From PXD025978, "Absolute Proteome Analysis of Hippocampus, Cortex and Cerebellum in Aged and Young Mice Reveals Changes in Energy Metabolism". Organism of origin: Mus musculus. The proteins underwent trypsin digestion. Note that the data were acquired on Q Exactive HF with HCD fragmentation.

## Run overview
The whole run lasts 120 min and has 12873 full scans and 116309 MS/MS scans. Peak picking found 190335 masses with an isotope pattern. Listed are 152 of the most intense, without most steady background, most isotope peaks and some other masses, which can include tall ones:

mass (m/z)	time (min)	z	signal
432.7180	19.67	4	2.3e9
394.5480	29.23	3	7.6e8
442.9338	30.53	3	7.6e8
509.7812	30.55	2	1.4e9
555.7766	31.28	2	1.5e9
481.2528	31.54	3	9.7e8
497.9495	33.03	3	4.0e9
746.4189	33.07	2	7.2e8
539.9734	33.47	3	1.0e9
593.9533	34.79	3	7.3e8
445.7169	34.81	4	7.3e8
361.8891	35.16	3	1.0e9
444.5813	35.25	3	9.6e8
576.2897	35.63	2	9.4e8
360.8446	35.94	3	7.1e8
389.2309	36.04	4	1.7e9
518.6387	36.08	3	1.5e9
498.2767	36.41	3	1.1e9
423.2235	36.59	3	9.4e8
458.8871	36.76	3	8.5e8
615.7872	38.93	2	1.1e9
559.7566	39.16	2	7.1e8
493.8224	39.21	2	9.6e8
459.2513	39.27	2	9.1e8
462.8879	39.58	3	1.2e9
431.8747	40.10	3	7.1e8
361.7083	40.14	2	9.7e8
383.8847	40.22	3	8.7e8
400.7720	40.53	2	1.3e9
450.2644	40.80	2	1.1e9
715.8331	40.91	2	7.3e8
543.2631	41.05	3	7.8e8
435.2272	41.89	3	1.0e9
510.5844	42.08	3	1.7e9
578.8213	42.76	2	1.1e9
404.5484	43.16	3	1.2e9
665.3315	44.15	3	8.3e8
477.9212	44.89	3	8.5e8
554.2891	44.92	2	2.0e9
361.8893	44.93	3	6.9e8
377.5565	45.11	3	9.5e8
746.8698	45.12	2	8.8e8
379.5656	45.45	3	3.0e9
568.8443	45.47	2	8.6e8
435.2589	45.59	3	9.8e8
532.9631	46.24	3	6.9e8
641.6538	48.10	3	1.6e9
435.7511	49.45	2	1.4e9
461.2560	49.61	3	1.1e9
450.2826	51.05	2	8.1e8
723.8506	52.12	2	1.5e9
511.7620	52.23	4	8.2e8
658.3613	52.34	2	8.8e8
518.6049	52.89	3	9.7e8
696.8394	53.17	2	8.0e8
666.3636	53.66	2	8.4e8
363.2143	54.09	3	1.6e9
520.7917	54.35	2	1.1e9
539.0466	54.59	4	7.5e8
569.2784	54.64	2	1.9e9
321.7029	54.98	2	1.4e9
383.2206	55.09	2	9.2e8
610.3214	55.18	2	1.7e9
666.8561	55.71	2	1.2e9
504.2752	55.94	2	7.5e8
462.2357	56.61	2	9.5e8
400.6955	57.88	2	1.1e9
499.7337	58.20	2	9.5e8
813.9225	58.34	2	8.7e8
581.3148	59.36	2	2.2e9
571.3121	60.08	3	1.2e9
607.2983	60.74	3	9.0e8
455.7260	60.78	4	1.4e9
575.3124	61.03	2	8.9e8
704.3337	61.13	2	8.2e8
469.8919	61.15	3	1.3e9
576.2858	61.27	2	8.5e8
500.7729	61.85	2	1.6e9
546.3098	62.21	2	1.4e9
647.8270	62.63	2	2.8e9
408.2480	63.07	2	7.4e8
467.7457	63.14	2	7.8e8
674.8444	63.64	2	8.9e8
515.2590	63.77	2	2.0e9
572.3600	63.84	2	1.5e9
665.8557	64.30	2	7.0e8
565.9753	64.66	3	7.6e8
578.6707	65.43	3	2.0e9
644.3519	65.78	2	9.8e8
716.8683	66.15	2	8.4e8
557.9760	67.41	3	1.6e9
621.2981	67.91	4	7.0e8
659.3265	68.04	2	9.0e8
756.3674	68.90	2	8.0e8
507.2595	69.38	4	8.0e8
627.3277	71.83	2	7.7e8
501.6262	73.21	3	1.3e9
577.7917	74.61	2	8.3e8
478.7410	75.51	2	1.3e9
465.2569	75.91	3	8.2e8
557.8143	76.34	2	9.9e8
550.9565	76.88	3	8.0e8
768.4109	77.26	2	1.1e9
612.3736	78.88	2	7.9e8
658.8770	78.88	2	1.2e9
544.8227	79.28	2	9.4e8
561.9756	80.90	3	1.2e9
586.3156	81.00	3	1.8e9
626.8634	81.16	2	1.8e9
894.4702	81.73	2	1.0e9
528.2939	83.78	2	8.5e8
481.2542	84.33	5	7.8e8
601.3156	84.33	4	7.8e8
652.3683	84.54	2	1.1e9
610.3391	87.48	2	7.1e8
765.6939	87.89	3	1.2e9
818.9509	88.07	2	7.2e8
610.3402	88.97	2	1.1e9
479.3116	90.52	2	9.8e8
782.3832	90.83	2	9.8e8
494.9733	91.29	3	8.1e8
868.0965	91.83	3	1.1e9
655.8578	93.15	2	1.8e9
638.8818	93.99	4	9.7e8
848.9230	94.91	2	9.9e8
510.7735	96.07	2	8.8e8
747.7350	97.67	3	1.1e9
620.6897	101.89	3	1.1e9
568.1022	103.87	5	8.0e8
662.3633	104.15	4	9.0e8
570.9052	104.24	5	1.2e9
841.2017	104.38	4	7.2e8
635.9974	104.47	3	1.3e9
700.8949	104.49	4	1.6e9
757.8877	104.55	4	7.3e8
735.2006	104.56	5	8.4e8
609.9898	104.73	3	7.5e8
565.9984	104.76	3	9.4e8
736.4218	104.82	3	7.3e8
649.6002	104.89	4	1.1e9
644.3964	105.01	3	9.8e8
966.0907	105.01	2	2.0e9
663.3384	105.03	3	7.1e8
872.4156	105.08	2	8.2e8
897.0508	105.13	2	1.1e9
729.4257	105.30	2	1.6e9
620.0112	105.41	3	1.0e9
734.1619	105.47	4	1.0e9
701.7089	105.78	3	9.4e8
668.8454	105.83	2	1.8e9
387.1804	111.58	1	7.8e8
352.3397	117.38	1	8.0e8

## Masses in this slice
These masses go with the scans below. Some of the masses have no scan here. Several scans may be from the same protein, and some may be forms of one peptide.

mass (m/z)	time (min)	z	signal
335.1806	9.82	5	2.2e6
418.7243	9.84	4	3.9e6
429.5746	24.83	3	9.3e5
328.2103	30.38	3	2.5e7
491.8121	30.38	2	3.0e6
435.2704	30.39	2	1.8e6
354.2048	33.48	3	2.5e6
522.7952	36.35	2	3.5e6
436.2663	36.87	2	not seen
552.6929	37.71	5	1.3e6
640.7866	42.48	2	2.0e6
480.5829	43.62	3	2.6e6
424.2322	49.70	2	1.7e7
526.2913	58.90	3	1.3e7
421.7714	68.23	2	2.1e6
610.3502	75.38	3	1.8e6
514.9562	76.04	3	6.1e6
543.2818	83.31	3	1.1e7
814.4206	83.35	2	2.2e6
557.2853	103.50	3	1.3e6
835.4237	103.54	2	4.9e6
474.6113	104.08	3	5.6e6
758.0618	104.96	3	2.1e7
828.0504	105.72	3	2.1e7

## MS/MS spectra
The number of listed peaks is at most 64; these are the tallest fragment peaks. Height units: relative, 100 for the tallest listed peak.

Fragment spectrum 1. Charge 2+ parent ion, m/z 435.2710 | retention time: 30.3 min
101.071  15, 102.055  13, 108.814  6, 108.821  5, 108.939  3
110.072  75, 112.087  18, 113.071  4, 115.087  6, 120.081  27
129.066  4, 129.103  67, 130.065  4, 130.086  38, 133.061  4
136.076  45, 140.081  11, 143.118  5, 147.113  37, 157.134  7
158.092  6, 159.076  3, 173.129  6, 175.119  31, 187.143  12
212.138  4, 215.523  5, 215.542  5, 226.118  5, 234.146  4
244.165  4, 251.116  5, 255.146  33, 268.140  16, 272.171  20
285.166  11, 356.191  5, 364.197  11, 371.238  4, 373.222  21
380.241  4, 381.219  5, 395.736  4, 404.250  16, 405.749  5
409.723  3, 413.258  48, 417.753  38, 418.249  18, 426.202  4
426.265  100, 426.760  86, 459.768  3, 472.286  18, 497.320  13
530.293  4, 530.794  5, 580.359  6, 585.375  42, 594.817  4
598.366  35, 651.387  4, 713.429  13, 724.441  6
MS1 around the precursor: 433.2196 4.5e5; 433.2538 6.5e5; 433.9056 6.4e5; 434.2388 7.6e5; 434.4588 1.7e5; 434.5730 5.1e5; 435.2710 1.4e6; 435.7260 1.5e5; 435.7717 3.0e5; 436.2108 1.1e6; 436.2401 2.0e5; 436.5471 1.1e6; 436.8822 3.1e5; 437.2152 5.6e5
Matched peaks: y1 +R = 175.119 | y2 +P = 272.171 | y3 +T = 373.222 | y4 +V = 472.286 | y5 +L = 585.375 | y6^2+ +R = 371.238 | b2 +QR = 285.166 | b4 +LV = 497.320 | b5 +T = 598.366 | y1-17 = 158.092 | y2-17 = 255.146 | y3-17 = 356.191 | y6-17 = 724.441 | b2-17 = 268.140 | b3-18 = 380.241 | b3-17 = 381.219 | b5-18 = 580.359 | a1 = 101.071 | parent-18^2+ = 426.265 | parent-17^2+ = 426.760 | immonium R-17 = 112.087
Match: QRLVTPR (confidence 0.99)

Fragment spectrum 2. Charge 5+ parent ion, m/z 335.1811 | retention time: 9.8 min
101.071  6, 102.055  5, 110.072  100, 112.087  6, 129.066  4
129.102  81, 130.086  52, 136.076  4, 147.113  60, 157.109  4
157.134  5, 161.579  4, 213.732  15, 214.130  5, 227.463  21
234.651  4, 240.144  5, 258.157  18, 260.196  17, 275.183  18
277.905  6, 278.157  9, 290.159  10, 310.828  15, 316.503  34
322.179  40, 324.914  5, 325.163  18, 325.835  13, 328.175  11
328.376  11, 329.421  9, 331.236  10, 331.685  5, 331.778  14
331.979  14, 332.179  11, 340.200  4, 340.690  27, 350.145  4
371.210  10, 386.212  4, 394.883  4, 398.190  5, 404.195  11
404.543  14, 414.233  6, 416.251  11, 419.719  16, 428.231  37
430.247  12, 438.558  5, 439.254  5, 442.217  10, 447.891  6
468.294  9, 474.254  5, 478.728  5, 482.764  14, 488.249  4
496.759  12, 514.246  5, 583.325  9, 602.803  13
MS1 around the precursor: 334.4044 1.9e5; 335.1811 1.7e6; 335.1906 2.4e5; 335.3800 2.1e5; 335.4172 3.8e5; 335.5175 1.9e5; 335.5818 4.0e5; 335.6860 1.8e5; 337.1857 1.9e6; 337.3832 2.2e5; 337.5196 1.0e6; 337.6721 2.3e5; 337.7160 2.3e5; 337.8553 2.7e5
Matched peaks: y1 +K = 147.113 | y2 +L = 260.196 | y3 +A = 331.236 | y4 +H = 468.294 | y4^2+ = 234.651 | y5 +N[Deamidated] = 583.325 | y6^2+ +P = 340.690 | y6^3+ = 227.463 | b2 +RT = 258.157 | b3 +Q = 386.212 | b6^2+ +AQR = 371.210 | b7^2+ +N = 428.231 | b8^2+ +H = 496.759 | b10^2+ +PN[Deamidated] = 602.803 | b11^3+ +H = 447.891 | y1-18 = 129.102 | y1-17 = 130.086 | y6-17^2+ = 332.179 | b2-18 = 240.144 | b7-17^2+ = 419.719 | b8-17^2+ = 488.249 | parent-17^5+ = 331.778 | internal HPN[Deamidated] = 350.145 | immonium Q = 101.071 | immonium H = 110.072 | immonium R-17 = 112.087 | parent-17^5+ 13C = 331.979
Match: RTQAQRNHPN[Deamidated]HALK (confidence 0.98)

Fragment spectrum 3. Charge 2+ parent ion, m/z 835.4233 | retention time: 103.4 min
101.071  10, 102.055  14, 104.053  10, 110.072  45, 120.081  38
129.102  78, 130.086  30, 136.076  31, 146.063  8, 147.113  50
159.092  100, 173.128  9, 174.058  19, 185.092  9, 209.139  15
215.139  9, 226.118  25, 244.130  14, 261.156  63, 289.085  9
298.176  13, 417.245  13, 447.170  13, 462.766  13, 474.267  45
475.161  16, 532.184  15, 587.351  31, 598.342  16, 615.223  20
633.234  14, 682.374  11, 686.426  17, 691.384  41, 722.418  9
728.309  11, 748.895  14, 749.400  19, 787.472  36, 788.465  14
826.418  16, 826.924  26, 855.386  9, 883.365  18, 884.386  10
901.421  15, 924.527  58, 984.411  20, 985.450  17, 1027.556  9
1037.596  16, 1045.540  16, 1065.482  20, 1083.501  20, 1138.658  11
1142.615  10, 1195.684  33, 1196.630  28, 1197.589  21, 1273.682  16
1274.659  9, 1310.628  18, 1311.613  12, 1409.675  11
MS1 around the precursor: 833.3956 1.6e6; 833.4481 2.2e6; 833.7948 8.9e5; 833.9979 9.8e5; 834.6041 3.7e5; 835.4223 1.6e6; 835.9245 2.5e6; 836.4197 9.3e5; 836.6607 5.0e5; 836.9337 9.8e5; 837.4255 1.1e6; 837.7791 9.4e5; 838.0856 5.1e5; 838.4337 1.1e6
Matched peaks: y1 +K = 147.113 | y2 +N = 261.156 | y4 +GV = 417.245 | y5 +G = 474.267 | y6 +I = 587.351 | y7 +V = 686.426 | y8 +T = 787.472 | y9 +H = 924.527 | y9^2+ = 462.766 | y10 +L = 1037.596 | y11 +T = 1138.658 | y12 +G = 1195.684 | y12^2+ = 598.342 | y13^2+ +W = 691.384 | y14^2+ +D = 748.895 | b1 +[Acetyl]-M = 174.058 | b2 +D = 289.085 | b3 +W = 475.161 | b4 +G = 532.184 | b5 +T = 633.234 | b7 +LH = 883.365 | b8 +T = 984.411 | b9 +V = 1083.501 | b12 +IGG = 1310.628 | b13 +V = 1409.675 | y1-18 = 129.102 | y1-17 = 130.086 | y2-17 = 244.130 | y13-18^2+ = 682.374 | b5-18 = 615.223 | b6-18 = 728.309 | b9-18 = 1065.482 | a1 = 146.063 | a3 = 447.170 | a7 = 855.386 | parent-18^2+ = 826.418 | internal TL = 215.139 | immonium M = 104.053 | immonium H = 110.072 | immonium W = 159.092 | y14^2+ 13C = 749.400 | parent-18^2+ 13C = 826.924
Match: [Acetyl]-MDWGTLHTVIGGVNK (confidence 0.99)

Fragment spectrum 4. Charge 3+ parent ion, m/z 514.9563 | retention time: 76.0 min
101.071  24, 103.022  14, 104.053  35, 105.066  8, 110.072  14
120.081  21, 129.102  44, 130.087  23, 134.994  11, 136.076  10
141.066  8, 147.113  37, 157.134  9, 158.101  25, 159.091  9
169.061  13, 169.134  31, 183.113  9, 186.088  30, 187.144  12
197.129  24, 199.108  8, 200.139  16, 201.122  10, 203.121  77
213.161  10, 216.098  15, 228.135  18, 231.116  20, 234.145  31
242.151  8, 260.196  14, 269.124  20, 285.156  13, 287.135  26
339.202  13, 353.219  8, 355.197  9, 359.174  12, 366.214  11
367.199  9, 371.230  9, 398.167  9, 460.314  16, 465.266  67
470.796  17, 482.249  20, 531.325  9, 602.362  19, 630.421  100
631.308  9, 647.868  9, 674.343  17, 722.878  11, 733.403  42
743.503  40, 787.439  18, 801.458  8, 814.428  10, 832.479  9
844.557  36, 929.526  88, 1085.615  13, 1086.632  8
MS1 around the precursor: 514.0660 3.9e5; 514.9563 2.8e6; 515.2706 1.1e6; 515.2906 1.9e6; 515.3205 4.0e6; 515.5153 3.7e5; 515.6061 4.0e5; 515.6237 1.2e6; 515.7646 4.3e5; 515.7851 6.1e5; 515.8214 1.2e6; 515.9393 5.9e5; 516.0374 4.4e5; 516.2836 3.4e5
Matched peaks: y1 +K = 147.113 | y4 +IRD = 531.325 | y5 +A = 602.362 | y6 +M = 733.403 | y7 +V = 832.479 | y8 +P = 929.526 | y8^2+ = 465.266 | y10 +GV = 1085.615 | b2 +MV = 231.116 | b3 +Q = 359.174 | y1-18 = 129.102 | y1-17 = 130.087 | y12-18^2+ = 647.868 | a2 = 203.121 | internal QVG = 285.156 | internal VGVP = 353.219 | immonium Q = 101.071 | immonium M = 104.053
Match: MVQVGVPVMAIRDK (confidence 0.99)
Likely co-fragmented peptide: ANTIGISLIK/2 at m/z 515.32, with b2 = 186.088 | y2 = 260.196 | b3 = 287.135 | y4 = 460.314 | y6 = 630.421 | y7 = 743.503

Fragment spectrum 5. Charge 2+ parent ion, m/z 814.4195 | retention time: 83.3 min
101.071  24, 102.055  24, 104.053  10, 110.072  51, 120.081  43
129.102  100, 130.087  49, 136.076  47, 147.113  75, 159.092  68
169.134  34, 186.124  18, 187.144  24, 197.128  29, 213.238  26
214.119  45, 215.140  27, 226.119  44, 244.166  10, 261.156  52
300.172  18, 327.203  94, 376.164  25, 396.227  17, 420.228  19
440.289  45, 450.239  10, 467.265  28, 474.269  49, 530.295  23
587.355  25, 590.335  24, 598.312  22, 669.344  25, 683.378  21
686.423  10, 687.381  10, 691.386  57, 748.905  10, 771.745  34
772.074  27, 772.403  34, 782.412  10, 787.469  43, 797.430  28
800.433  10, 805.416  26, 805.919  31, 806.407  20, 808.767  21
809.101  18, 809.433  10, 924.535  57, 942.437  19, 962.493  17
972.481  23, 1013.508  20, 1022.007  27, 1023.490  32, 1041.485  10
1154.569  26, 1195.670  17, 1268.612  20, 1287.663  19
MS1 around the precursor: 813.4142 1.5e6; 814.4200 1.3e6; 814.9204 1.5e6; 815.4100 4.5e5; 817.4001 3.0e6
Relative to scan 3, this peptide measures about 42.01 Da lighter. The peaks in common include that scan's y5, y6, y7, y8, y9, y12, y13^2+ and y14^2+. Moved by the same mass: that scan's b9 to 1041.485, b12 to 1268.612.
Matched peaks: y1 +K = 147.113 | y2 +N = 261.156 | y5 +GGV = 474.269 | y6 +I = 587.355 | y7 +V = 686.423 | y8 +T = 787.469 | y9 +H = 924.535 | y12 +GTL = 1195.670 | y13^2+ +W = 691.386 | y14^2+ +D = 748.905 | b9 = 1041.485 | b10 +I = 1154.569 | b12 +GG = 1268.612 | y1-18 = 129.102 | y1-17 = 130.087 | parent-18^2+ = 805.416 | internal GGV = 214.119 | internal VIGG = 327.203 | immonium M = 104.053 | immonium H = 110.072 | immonium W = 159.092 | parent-18^2+ 13C = 805.919
Match: MDWGTLHTVIGGVNK (confidence 0.99)

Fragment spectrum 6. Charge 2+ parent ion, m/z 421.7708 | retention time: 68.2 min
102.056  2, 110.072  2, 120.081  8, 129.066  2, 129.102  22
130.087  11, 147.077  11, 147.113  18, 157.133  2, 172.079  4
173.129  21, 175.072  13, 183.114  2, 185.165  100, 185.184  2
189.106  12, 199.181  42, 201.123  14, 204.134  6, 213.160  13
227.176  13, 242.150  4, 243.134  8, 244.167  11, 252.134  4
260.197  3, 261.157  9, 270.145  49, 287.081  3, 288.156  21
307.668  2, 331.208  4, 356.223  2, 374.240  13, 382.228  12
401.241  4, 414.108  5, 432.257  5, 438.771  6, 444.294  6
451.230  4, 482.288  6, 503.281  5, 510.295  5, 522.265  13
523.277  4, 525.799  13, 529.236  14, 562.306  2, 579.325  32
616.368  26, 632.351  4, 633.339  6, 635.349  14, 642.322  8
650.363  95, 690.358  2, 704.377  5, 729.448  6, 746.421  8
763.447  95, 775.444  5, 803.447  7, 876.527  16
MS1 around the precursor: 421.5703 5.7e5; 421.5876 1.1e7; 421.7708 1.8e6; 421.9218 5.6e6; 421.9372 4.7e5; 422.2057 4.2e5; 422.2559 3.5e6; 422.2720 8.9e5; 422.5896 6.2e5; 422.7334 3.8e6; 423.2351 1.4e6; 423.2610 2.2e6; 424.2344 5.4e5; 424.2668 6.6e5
Matched peaks: y1 +K = 147.113 | y2 +L = 260.197 | y3 +N = 374.240 | y4 +E = 503.281 | y5 +L = 616.368 | y6 +I = 729.448 | b2 +LI = 227.176 | y1-18 = 129.102 | y1-17 = 130.087 | y6-18^2+ = 356.223 | a2 = 199.181 | immonium E = 102.056
Match: LILENLK (confidence 0.60) / LLLELNK (confidence 0.25)
Likely co-fragmented peptide: VISSILAFREK/3 at m/z 421.59, with b2 = 213.160 | y3 = 432.257 | y4 = 579.325 | y5 = 650.363 | y6 = 763.447 | y7 = 876.527

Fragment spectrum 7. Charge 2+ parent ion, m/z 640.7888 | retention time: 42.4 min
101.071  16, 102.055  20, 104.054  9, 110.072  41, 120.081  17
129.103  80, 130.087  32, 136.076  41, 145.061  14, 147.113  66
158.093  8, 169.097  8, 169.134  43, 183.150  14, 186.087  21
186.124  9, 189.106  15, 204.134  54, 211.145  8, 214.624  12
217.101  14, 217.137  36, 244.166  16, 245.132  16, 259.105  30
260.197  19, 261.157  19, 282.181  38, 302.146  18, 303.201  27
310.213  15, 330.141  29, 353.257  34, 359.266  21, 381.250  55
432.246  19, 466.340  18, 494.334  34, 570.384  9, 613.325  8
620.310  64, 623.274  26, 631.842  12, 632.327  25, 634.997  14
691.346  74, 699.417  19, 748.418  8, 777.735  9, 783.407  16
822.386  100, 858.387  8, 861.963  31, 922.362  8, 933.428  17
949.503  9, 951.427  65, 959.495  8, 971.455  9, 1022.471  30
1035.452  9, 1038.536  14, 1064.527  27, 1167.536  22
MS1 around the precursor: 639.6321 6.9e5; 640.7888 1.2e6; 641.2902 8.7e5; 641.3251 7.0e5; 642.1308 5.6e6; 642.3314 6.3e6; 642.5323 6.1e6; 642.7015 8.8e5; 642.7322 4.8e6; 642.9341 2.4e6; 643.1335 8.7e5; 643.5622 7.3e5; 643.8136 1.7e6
Matched peaks: y1 +K = 147.113 | y2 +G = 204.134 | y3 +V = 303.201 | y4 +E = 432.246 | y6 +GM = 620.310 | y7 +A = 691.346 | y8 +M = 822.386 | y9 +E = 951.427 | y10 +A = 1022.471 | b2 +GS = 145.061 | b3 +N = 259.105 | b4 +A = 330.141 | y1-18 = 129.103 | y1-17 = 130.087 | y2-18 = 186.124 | y6-17^2+ = 302.146 | y9-18 = 933.428 | immonium E = 102.055 | immonium M = 104.054
Match: GSNAEMAGMEVGK (confidence 0.90)

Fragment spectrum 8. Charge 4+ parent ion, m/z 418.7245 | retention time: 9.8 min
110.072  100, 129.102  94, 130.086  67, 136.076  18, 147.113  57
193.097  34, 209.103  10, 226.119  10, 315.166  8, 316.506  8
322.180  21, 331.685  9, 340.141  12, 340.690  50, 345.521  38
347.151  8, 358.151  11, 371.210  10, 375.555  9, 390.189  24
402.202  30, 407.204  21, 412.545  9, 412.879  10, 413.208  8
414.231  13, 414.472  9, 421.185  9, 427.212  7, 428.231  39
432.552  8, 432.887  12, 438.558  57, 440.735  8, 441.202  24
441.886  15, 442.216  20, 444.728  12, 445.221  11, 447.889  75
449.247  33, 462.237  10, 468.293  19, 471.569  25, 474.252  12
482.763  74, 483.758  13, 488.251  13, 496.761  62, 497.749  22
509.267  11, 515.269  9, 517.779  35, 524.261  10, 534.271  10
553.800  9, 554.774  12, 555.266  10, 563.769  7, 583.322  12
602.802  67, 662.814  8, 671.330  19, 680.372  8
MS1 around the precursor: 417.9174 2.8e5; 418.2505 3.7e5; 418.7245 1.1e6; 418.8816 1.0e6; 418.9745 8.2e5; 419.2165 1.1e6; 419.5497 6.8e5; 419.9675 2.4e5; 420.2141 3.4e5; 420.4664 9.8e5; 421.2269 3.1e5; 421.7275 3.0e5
Same neutral mass as scan 2, in a different charge state and at about the same time. Recurring here: that scan's b7^2+, b8^2+, b10^2+, b11^3+, y1, y4, y5 and y6^2+.
Matched peaks: y1 +K = 147.113 | y4 +HAL = 468.293 | y5 +N[Deamidated] = 583.322 | y6 +P = 680.372 | y6^2+ = 340.690 | b6^2+ = 371.210 | b7^2+ +N = 428.231 | b8^2+ +H = 496.761 | b10^2+ +PN[Deamidated] = 602.802 | b10^3+ = 402.202 | b11^2+ +H = 671.330 | b11^3+ = 447.889 | b12^3+ +A = 471.569 | b13^3+ +L = 509.267 | y1-18 = 129.102 | y1-17 = 130.086 | b8-17^2+ = 488.251 | b11-17^2+ = 662.814 | parent-17^4+ = 414.472 | internal HA = 209.103 | internal PN[Deamidated]HA = 421.185 | internal PN[Deamidated]HAL = 534.271 | immonium H = 110.072
Match: RTQAQRNHPN[Deamidated]HALK (confidence 0.99)

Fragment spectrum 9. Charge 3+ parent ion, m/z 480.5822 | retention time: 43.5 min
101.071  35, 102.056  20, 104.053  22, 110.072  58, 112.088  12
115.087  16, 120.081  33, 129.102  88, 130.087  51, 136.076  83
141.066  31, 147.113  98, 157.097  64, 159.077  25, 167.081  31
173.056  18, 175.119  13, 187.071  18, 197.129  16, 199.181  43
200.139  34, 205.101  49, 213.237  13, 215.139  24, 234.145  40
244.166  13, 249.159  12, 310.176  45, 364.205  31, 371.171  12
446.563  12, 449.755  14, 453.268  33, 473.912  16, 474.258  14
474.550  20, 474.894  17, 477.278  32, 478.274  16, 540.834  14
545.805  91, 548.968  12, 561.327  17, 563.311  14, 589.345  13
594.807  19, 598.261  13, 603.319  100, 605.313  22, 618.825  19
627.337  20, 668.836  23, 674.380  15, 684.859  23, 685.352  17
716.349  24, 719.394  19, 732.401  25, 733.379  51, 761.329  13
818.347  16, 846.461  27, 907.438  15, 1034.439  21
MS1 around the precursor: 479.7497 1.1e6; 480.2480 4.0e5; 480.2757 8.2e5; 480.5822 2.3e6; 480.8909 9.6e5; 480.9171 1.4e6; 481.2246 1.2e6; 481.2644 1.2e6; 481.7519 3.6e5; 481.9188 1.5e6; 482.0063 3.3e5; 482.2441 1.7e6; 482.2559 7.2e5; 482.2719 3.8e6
Matched peaks: y1 +K = 147.113 | y2 +S = 234.145 | y4 +MI = 478.274 | y9^2+ = 563.311 | y10^2+ +Q = 627.337 | y11^2+ +D = 684.859 | b2 +AD = 187.071 | y1-18 = 129.102 | y1-17 = 130.087 | y10-17^2+ = 618.825 | a2 = 159.077 | immonium Q = 101.071 | immonium M = 104.053 | immonium R-17 = 112.088 | immonium Y = 136.076
Match: ADQQSRYIMISK (confidence 0.99)

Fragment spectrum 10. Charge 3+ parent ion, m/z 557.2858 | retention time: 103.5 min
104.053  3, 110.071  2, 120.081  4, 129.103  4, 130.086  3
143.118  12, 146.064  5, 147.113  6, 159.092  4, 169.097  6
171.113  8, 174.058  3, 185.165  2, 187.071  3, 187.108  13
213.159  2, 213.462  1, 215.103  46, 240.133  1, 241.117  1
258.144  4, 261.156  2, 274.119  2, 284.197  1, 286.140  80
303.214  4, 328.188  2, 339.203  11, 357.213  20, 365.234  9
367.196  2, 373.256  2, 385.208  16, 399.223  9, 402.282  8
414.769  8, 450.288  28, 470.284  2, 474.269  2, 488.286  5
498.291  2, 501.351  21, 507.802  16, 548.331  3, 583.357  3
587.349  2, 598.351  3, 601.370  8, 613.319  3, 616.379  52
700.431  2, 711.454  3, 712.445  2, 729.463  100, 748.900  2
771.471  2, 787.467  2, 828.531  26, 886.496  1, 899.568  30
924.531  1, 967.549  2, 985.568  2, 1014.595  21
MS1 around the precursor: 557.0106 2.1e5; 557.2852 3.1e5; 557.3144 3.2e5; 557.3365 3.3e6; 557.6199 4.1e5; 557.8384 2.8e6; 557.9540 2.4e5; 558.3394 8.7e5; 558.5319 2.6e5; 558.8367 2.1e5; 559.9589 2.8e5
Same neutral mass as scan 3, in a different charge state and at about the same time. Recurring here: that scan's y1, y2, y5, y6, y8, y9, y12^2+ and y14^2+.
Matched peaks: y1 +K = 147.113 | y2 +N = 261.156 | y5 +GGV = 474.269 | y6 +I = 587.349 | y8 +TV = 787.467 | y9 +H = 924.531 | y12^2+ +GTL = 598.351 | y14^2+ +DW = 748.900 | b1 +[Acetyl]-M = 174.058 | y1-18 = 129.103 | y1-17 = 130.086 | a1 = 146.064 | immonium M = 104.053 | immonium H = 110.071 | immonium W = 159.092
Match: [Acetyl]-MDWGTLHTVIGGVNK (confidence 0.90)

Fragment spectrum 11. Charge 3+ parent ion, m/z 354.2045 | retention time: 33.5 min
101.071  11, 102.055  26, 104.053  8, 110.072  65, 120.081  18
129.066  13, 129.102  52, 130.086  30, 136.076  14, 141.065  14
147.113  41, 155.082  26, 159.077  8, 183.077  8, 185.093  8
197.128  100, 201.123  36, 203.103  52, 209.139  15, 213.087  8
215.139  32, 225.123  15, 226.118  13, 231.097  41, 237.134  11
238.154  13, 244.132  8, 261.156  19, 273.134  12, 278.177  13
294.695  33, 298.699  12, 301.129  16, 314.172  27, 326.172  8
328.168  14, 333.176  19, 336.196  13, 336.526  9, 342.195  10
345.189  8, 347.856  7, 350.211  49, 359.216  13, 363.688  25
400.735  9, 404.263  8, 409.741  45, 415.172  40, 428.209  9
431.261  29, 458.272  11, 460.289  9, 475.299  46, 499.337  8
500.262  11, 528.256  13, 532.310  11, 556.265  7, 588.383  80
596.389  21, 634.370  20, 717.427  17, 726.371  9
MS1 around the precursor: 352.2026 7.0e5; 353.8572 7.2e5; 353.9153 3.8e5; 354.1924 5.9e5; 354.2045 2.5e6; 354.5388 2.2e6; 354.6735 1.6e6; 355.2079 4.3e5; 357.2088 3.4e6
Matched peaks: y1 +K = 147.113 | y3 +RT = 404.263 | y4 +A = 475.299 | y4^2+ = 238.154 | y5 +L = 588.383 | y5^2+ = 294.695 | y6 +E = 717.427 | y6^2+ = 359.216 | y7^2+ +T = 409.741 | y1-18 = 129.102 | y1-17 = 130.086 | y4-17 = 458.272 | y6-18^2+ = 350.211 | y7-18^2+ = 400.735 | b2-18 = 225.123 | b3-18 = 326.172 | a1 = 102.055 | a2 = 215.139 | internal ELA = 314.172
Match: ELTELARTK (confidence 0.99)
Likely co-fragmented peptide: HYGGLTGLNK/3 at m/z 353.86, with y2 = 261.156 | b2 = 301.129 | b4 = 415.172 | y4 = 431.261 | b5 = 528.256 | y5 = 532.310

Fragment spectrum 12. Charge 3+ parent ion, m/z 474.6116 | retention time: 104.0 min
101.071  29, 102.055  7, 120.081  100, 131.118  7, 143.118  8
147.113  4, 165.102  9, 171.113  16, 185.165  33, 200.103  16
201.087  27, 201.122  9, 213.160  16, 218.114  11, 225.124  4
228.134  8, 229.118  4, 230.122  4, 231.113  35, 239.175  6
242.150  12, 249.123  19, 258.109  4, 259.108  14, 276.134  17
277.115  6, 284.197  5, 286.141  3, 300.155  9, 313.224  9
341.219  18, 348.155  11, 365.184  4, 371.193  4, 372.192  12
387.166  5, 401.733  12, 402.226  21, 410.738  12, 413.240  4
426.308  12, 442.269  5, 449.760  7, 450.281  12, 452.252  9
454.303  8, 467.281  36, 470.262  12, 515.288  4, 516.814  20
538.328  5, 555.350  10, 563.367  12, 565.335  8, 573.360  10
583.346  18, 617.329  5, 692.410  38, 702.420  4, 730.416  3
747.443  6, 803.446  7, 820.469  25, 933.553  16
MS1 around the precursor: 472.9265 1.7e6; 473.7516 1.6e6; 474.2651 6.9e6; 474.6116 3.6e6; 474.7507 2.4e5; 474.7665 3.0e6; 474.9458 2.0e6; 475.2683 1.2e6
Matched peaks: y1 +K = 147.113 | y3 +FR = 450.281 | y4 +I = 563.367 | y5 +E = 692.410 | y6 +Q = 820.469 | y6^2+ = 410.738 | y7 +L = 933.553 | y7^2+ = 467.281 | y8^2+ +V = 516.814 | y9^2+ +L = 573.360 | b6 = 730.416 | y6-17 = 803.446 | y6-18^2+ = 401.733 | y6-17^2+ = 402.226 | b2-18 = 259.108 | b3-18 = 372.192 | a1 = 102.055 | a2 = 249.123 | a6 = 702.420 | internal LV-28 = 185.165 | internal LV = 213.160 | internal LQ = 242.150 | internal QE = 258.109 | internal LQE = 371.193 | internal VLQE = 470.262 | immonium Q = 101.071 | immonium F = 120.081
Match: EFLVLQEIFRK (confidence 0.99)
Likely co-fragmented peptide: LGLGLEFQA/2 at m/z 474.26, with b2 = 171.113 | y2 = 218.114 | b3 = 284.197 | b4 = 341.219 | y3 = 365.184 | b5 = 454.303 | b6 = 583.346

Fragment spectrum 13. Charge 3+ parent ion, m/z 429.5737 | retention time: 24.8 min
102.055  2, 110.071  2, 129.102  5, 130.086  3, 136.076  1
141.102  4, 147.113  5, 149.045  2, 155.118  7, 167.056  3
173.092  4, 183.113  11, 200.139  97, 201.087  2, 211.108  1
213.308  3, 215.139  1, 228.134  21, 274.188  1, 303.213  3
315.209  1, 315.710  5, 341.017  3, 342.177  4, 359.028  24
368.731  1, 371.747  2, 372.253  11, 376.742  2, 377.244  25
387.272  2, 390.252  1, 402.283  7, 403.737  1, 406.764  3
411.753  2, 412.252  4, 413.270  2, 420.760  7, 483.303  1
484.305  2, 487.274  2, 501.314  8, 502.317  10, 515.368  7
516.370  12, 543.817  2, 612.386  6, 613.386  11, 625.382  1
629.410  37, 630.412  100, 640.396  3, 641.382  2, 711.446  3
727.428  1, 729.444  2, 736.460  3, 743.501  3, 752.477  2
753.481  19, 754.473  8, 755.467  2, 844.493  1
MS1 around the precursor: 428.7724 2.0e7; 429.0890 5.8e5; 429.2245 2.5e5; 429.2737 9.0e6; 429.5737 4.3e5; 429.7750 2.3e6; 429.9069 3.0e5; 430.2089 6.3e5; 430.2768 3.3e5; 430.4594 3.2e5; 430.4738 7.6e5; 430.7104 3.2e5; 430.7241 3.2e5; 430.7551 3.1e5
Matched peaks: y1 +K = 147.113 | y5 = 629.410 | y5^2+ = 315.209 | y7 +QS = 844.493 | y8^2+ +E = 487.274 | y9^2+ +I = 543.817 | b2 +AE = 201.087 | y1-18 = 129.102 | y1-17 = 130.086 | y5-17 = 612.386 | a2 = 173.092 | immonium E = 102.055
Match: AEIEQSQRVVK (confidence 0.90)

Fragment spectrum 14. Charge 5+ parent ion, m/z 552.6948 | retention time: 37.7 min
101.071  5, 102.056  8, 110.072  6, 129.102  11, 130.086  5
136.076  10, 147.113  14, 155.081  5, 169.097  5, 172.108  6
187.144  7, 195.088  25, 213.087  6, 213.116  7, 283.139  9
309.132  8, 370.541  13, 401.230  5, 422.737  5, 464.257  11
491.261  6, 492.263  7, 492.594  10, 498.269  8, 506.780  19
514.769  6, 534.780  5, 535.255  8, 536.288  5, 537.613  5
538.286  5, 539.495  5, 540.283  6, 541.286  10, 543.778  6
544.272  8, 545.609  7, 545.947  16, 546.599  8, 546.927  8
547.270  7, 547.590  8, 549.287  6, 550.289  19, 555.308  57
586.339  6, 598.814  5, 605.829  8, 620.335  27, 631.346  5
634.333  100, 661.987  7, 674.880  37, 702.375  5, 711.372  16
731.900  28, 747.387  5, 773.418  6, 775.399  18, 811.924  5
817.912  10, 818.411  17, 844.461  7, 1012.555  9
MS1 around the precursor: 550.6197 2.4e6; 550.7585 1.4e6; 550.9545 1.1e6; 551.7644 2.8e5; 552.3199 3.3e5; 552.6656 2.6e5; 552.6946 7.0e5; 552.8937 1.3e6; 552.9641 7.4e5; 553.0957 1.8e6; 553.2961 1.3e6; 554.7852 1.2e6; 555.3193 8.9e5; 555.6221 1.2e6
Matched peaks: y1 +K = 147.113 | y6 = 631.346 | y9 +AAA = 844.461 | y9^2+ = 422.737 | y11 +PA = 1012.555 | y11^2+ = 506.780 | y12^2+ +P = 555.308 | y12^3+ = 370.541 | y13^2+ +T = 605.829 | y16^3+ +PGQ = 498.269 | b9^2+ = 514.769 | b10^2+ +A = 550.289 | b11^2+ +P = 598.814 | b12^2+ +A = 634.333 | b14^2+ +PG = 711.372 | b15^2+ +Q = 775.399 | y1-18 = 129.102 | y1-17 = 130.086 | b10-18^2+ = 541.286 | parent-17^5+ = 549.287 | internal PG = 155.081 | internal AP = 169.097 | internal PGQ = 283.139 | immonium Q = 101.071 | immonium E = 102.056
Match: SRMVARPTEAPAPGQTPPAAAASRPGSK (confidence 0.90)

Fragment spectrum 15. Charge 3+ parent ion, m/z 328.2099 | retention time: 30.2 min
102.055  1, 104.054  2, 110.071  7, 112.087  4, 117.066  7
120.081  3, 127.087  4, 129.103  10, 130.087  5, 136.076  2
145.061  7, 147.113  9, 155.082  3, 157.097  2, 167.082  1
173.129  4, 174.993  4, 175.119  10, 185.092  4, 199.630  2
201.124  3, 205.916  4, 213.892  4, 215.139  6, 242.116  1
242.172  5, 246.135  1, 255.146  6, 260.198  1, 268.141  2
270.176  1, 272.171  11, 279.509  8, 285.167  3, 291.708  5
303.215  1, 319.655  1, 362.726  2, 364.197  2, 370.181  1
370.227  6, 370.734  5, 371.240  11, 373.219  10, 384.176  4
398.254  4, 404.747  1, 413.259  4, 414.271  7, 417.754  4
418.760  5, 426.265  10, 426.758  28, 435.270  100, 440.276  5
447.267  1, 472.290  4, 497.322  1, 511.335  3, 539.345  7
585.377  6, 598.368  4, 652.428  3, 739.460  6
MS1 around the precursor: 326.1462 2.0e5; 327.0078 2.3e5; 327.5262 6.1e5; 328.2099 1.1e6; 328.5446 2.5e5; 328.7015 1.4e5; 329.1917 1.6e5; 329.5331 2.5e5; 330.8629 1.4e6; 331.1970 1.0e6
Against scan 1, this peptide measures about 113.08 Da heavier. The two peak together, so the shorter may have broken off the longer in the ion source. Shared peaks include that scan's y1, y2, y3, y4, y5 and y6^2+. Moved by the same mass: that scan's b2 to 398.254 (b3 here).
Matched peaks: y1 +R = 175.119 | y2 +P = 272.171 | y3 +T = 373.219 | y4 +V = 472.290 | y5 +L = 585.377 | y6^2+ +R = 371.240 | y7^2+ +Q = 435.270 | b3 +IQR = 398.254 | b3^2+ = 199.630 | b4 +L = 511.335 | y2-17 = 255.146 | y6-17^2+ = 362.726 | y7-18^2+ = 426.265 | y7-17^2+ = 426.758 | internal VT-28 = 173.129 | internal VT = 201.124 | internal QR = 285.167 | internal QRLV = 497.322 | immonium R-17 = 112.087
Match: IQRLVTPR (confidence 0.99)

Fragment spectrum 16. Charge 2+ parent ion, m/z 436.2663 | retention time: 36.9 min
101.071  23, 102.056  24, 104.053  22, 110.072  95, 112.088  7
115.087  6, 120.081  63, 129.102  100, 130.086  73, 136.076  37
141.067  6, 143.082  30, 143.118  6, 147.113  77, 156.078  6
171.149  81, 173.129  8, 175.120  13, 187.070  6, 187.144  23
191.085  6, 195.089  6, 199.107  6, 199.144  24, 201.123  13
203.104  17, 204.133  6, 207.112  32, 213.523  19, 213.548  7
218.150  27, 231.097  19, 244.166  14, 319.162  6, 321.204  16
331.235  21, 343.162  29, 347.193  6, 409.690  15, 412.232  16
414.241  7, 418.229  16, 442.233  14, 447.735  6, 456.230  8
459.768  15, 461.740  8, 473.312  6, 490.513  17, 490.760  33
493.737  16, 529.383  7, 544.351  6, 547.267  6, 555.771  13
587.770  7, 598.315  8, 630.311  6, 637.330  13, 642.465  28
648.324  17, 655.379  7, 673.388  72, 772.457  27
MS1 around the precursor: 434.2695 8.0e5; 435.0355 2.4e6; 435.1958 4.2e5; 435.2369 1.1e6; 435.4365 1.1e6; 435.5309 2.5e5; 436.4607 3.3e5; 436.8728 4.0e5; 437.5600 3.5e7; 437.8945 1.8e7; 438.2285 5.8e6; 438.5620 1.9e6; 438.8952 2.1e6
Matched peaks: y1 +K = 147.113 | y2 +A = 218.150 | y3 +I = 331.235 | y5 +NV = 544.351 | y6 +E = 673.388 | y7 +V = 772.457 | b2 +VV = 199.144 | b4 +EN = 442.233 | y1-18 = 129.102 | y1-17 = 130.086 | y2-17 = 201.123 | y6-18 = 655.379 | a2 = 171.149 | internal VEN = 343.162 | immonium E = 102.056
Match: VVENVIAK (confidence 0.99)

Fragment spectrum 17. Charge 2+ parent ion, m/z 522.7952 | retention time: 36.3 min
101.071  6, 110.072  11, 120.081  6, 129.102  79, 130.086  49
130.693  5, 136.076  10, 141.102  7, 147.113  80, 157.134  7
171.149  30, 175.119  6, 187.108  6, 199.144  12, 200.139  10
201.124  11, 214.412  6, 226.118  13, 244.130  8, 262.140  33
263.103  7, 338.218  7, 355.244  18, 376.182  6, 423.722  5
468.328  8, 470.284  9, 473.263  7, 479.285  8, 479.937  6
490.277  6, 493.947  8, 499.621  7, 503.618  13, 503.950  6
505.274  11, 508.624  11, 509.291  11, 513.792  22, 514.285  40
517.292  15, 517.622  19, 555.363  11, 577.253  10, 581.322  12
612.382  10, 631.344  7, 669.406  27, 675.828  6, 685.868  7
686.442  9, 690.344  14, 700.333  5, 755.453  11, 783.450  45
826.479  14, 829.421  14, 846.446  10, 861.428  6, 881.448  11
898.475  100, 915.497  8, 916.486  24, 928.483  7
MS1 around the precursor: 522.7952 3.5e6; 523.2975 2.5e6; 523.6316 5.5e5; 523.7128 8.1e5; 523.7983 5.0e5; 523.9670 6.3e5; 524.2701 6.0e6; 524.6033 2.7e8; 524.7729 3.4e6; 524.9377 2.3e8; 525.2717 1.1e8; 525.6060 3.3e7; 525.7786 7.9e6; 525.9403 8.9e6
Matched peaks: y1 +K = 147.113 | y2 +D = 262.140 | y3 +N = 376.182 | y6 +SGG = 577.253 | y7 +I = 690.344 | y8 +R = 846.446 | y8^2+ = 423.722 | y9^2+ +V = 473.263 | b2 +VV = 199.144 | b3 +R = 355.244 | b4 +I = 468.328 | b5 +S = 555.363 | b6 +G = 612.382 | b7 +G = 669.406 | b8 +N = 783.450 | b9 +D = 898.475 | y1-18 = 129.102 | y1-17 = 130.086 | y2-18 = 244.130 | y8-17 = 829.421 | y9-17 = 928.483 | b3-17 = 338.218 | b9-17 = 881.448 | a2 = 171.149 | a8 = 755.453 | parent-18^2+ = 513.792 | parent-17^2+ = 514.285 | internal IS = 201.124
Match: VVRISGGNDK (confidence 0.99)

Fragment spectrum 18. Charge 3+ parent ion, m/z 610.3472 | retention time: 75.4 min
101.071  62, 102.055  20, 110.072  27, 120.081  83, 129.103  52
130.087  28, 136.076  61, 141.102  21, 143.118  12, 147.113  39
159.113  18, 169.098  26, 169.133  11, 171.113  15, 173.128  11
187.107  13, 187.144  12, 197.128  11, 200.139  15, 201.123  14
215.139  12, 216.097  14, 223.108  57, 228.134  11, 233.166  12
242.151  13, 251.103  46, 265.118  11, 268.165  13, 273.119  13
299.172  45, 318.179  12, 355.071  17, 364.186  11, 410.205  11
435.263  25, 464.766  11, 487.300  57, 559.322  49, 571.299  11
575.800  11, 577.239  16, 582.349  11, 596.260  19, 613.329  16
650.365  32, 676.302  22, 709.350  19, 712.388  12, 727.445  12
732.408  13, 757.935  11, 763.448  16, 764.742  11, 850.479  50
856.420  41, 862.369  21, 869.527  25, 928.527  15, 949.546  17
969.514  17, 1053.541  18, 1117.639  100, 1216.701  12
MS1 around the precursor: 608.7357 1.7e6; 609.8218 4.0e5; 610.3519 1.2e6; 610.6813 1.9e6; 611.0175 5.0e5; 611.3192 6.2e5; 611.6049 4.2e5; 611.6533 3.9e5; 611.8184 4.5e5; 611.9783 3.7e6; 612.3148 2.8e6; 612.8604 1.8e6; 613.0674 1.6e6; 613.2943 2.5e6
Matched peaks: y1 +K = 147.113 | y4 +PSR = 487.300 | y5 +Y = 650.365 | y6 +L = 763.448 | y7 +S = 850.479 | y8 +V = 949.546 | y10 +PA = 1117.639 | y10^2+ = 559.322 | y11 +V = 1216.701 | y14^2+ +GLQ = 757.935 | b2 +VS = 187.107 | b6 = 613.329 | y1-18 = 129.103 | y1-17 = 130.087 | b2-18 = 169.098 | a2 = 159.113 | internal VPA = 268.165 | internal SQG = 273.119 | internal QGL = 299.172 | immonium Q = 101.071 | immonium Y = 136.076
Match: VSQGLQVPAVSLYPSRK (confidence 0.99)
Likely co-fragmented peptide: SYIFIYDGNK/2 at m/z 610.30, with b2 = 251.103 | y3 = 318.179 | b3 = 364.186 | y6 = 709.350 | y7 = 856.420

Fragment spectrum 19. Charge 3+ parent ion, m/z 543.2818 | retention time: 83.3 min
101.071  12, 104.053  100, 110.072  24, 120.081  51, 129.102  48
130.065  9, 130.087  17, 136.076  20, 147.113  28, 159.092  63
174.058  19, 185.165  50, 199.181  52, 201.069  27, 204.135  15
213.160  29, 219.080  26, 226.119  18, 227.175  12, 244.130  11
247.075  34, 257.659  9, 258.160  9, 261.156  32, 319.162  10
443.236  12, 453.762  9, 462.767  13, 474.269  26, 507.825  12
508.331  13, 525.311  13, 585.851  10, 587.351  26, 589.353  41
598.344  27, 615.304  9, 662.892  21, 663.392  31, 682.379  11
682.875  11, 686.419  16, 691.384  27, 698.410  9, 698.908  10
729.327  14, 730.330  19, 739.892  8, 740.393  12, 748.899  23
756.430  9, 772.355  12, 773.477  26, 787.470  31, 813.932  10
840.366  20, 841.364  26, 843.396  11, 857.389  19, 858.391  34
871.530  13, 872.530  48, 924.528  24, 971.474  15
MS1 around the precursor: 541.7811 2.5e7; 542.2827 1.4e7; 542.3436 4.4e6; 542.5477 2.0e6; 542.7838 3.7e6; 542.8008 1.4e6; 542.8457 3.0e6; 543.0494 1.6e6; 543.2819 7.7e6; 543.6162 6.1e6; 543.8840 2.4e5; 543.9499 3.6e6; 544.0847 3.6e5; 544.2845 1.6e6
The same neutral mass as scan 5, in a different charge state and at about the same time. Recurring here: that scan's y2, y5, y6, y7, y8, y9, y13^2+ and y14^2+.
Matched peaks: y1 +K = 147.113 | y2 +N = 261.156 | y5 +GGV = 474.269 | y6 +I = 587.351 | y7 +V = 686.419 | y8 +T = 787.470 | y9 +H = 924.528 | y9^2+ = 462.767 | y12^2+ +GTL = 598.344 | y13^2+ +W = 691.384 | y14^2+ +D = 748.899 | b2 +MD = 247.075 | b7 = 841.364 | y1-18 = 129.102 | y1-17 = 130.087 | y2-17 = 244.130 | y9-18^2+ = 453.762 | y13-18^2+ = 682.379 | y13-17^2+ = 682.875 | y14-18^2+ = 739.892 | a2 = 219.080 | internal VI-28 = 185.165 | internal VI = 213.160 | immonium M = 104.053 | immonium H = 110.072 | immonium W = 159.092 | y14-18^2+ 13C = 740.393
Match: MDWGTLHTVIGGVNK (confidence 0.99)

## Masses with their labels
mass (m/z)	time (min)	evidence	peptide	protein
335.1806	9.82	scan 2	RTQAQRNHPN[Deamidated]HALK	Gjb6
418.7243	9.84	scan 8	RTQAQRNHPN[Deamidated]HALK	Gjb6
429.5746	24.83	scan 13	AEIEQSQRVVK	Rab28
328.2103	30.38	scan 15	IQRLVTPR	Rps6
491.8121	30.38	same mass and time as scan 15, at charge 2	IQRLVTPR	Rps6
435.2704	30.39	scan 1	QRLVTPR	Rps6
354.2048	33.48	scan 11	ELTELARTK	Acsl3
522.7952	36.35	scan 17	VVRISGGNDK	Rps6
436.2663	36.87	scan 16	VVENVIAK	Prex2
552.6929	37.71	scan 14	SRMVARPTEAPAPGQTPPAAAASRPGSK	Rapgef2
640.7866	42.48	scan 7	GSNAEMAGMEVGK	Prex2
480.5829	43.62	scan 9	ADQQSRYIMISK	Rapgef2
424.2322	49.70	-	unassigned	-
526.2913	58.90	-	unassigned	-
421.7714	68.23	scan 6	LILENLK (uncertain)	-
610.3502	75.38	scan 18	VSQGLQVPAVSLYPSRK	Rapgef2
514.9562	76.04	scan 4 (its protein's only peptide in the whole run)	MVQVGVPVMAIRDK	Washc3 (rests on one peptide)
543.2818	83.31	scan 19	MDWGTLHTVIGGVNK	Gjb6
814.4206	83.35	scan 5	MDWGTLHTVIGGVNK	Gjb6
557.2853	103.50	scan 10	[Acetyl]-MDWGTLHTVIGGVNK	Gjb6
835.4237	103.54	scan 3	[Acetyl]-MDWGTLHTVIGGVNK	Gjb6
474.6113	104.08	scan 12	EFLVLQEIFRK	Micu3
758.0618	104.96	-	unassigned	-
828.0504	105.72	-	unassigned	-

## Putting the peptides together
- Scans 1, 15 and 17: 3 peptides of Small ribosomal subunit protein eS6 (Rps6, P62754). These scans cover residues 49-58 and 176-183 of its 249 residues.
- Scans 2, 3, 5, 8, 10 and 19: 2 peptides of Gap junction beta-6 protein (Gjb6, P70689). These scans cover residues 1-15 and 224-237 of its 261 residues.
- Scans 7 and 16: 2 peptides of Phosphatidylinositol 3,4,5-trisphosphate-dependent Rac exchanger 2 protein (Prex2, Q3LAC4). These scans cover residues 577-584 and 614-626 of its 1598 residues.
- Scans 9, 14 and 18: 3 peptides of Rap guanine nucleotide exchange factor 2 (Rapgef2, Q8CHG7). These scans cover residues 615-626, 1049-1065 and 1434-1461 of its 1496 residues.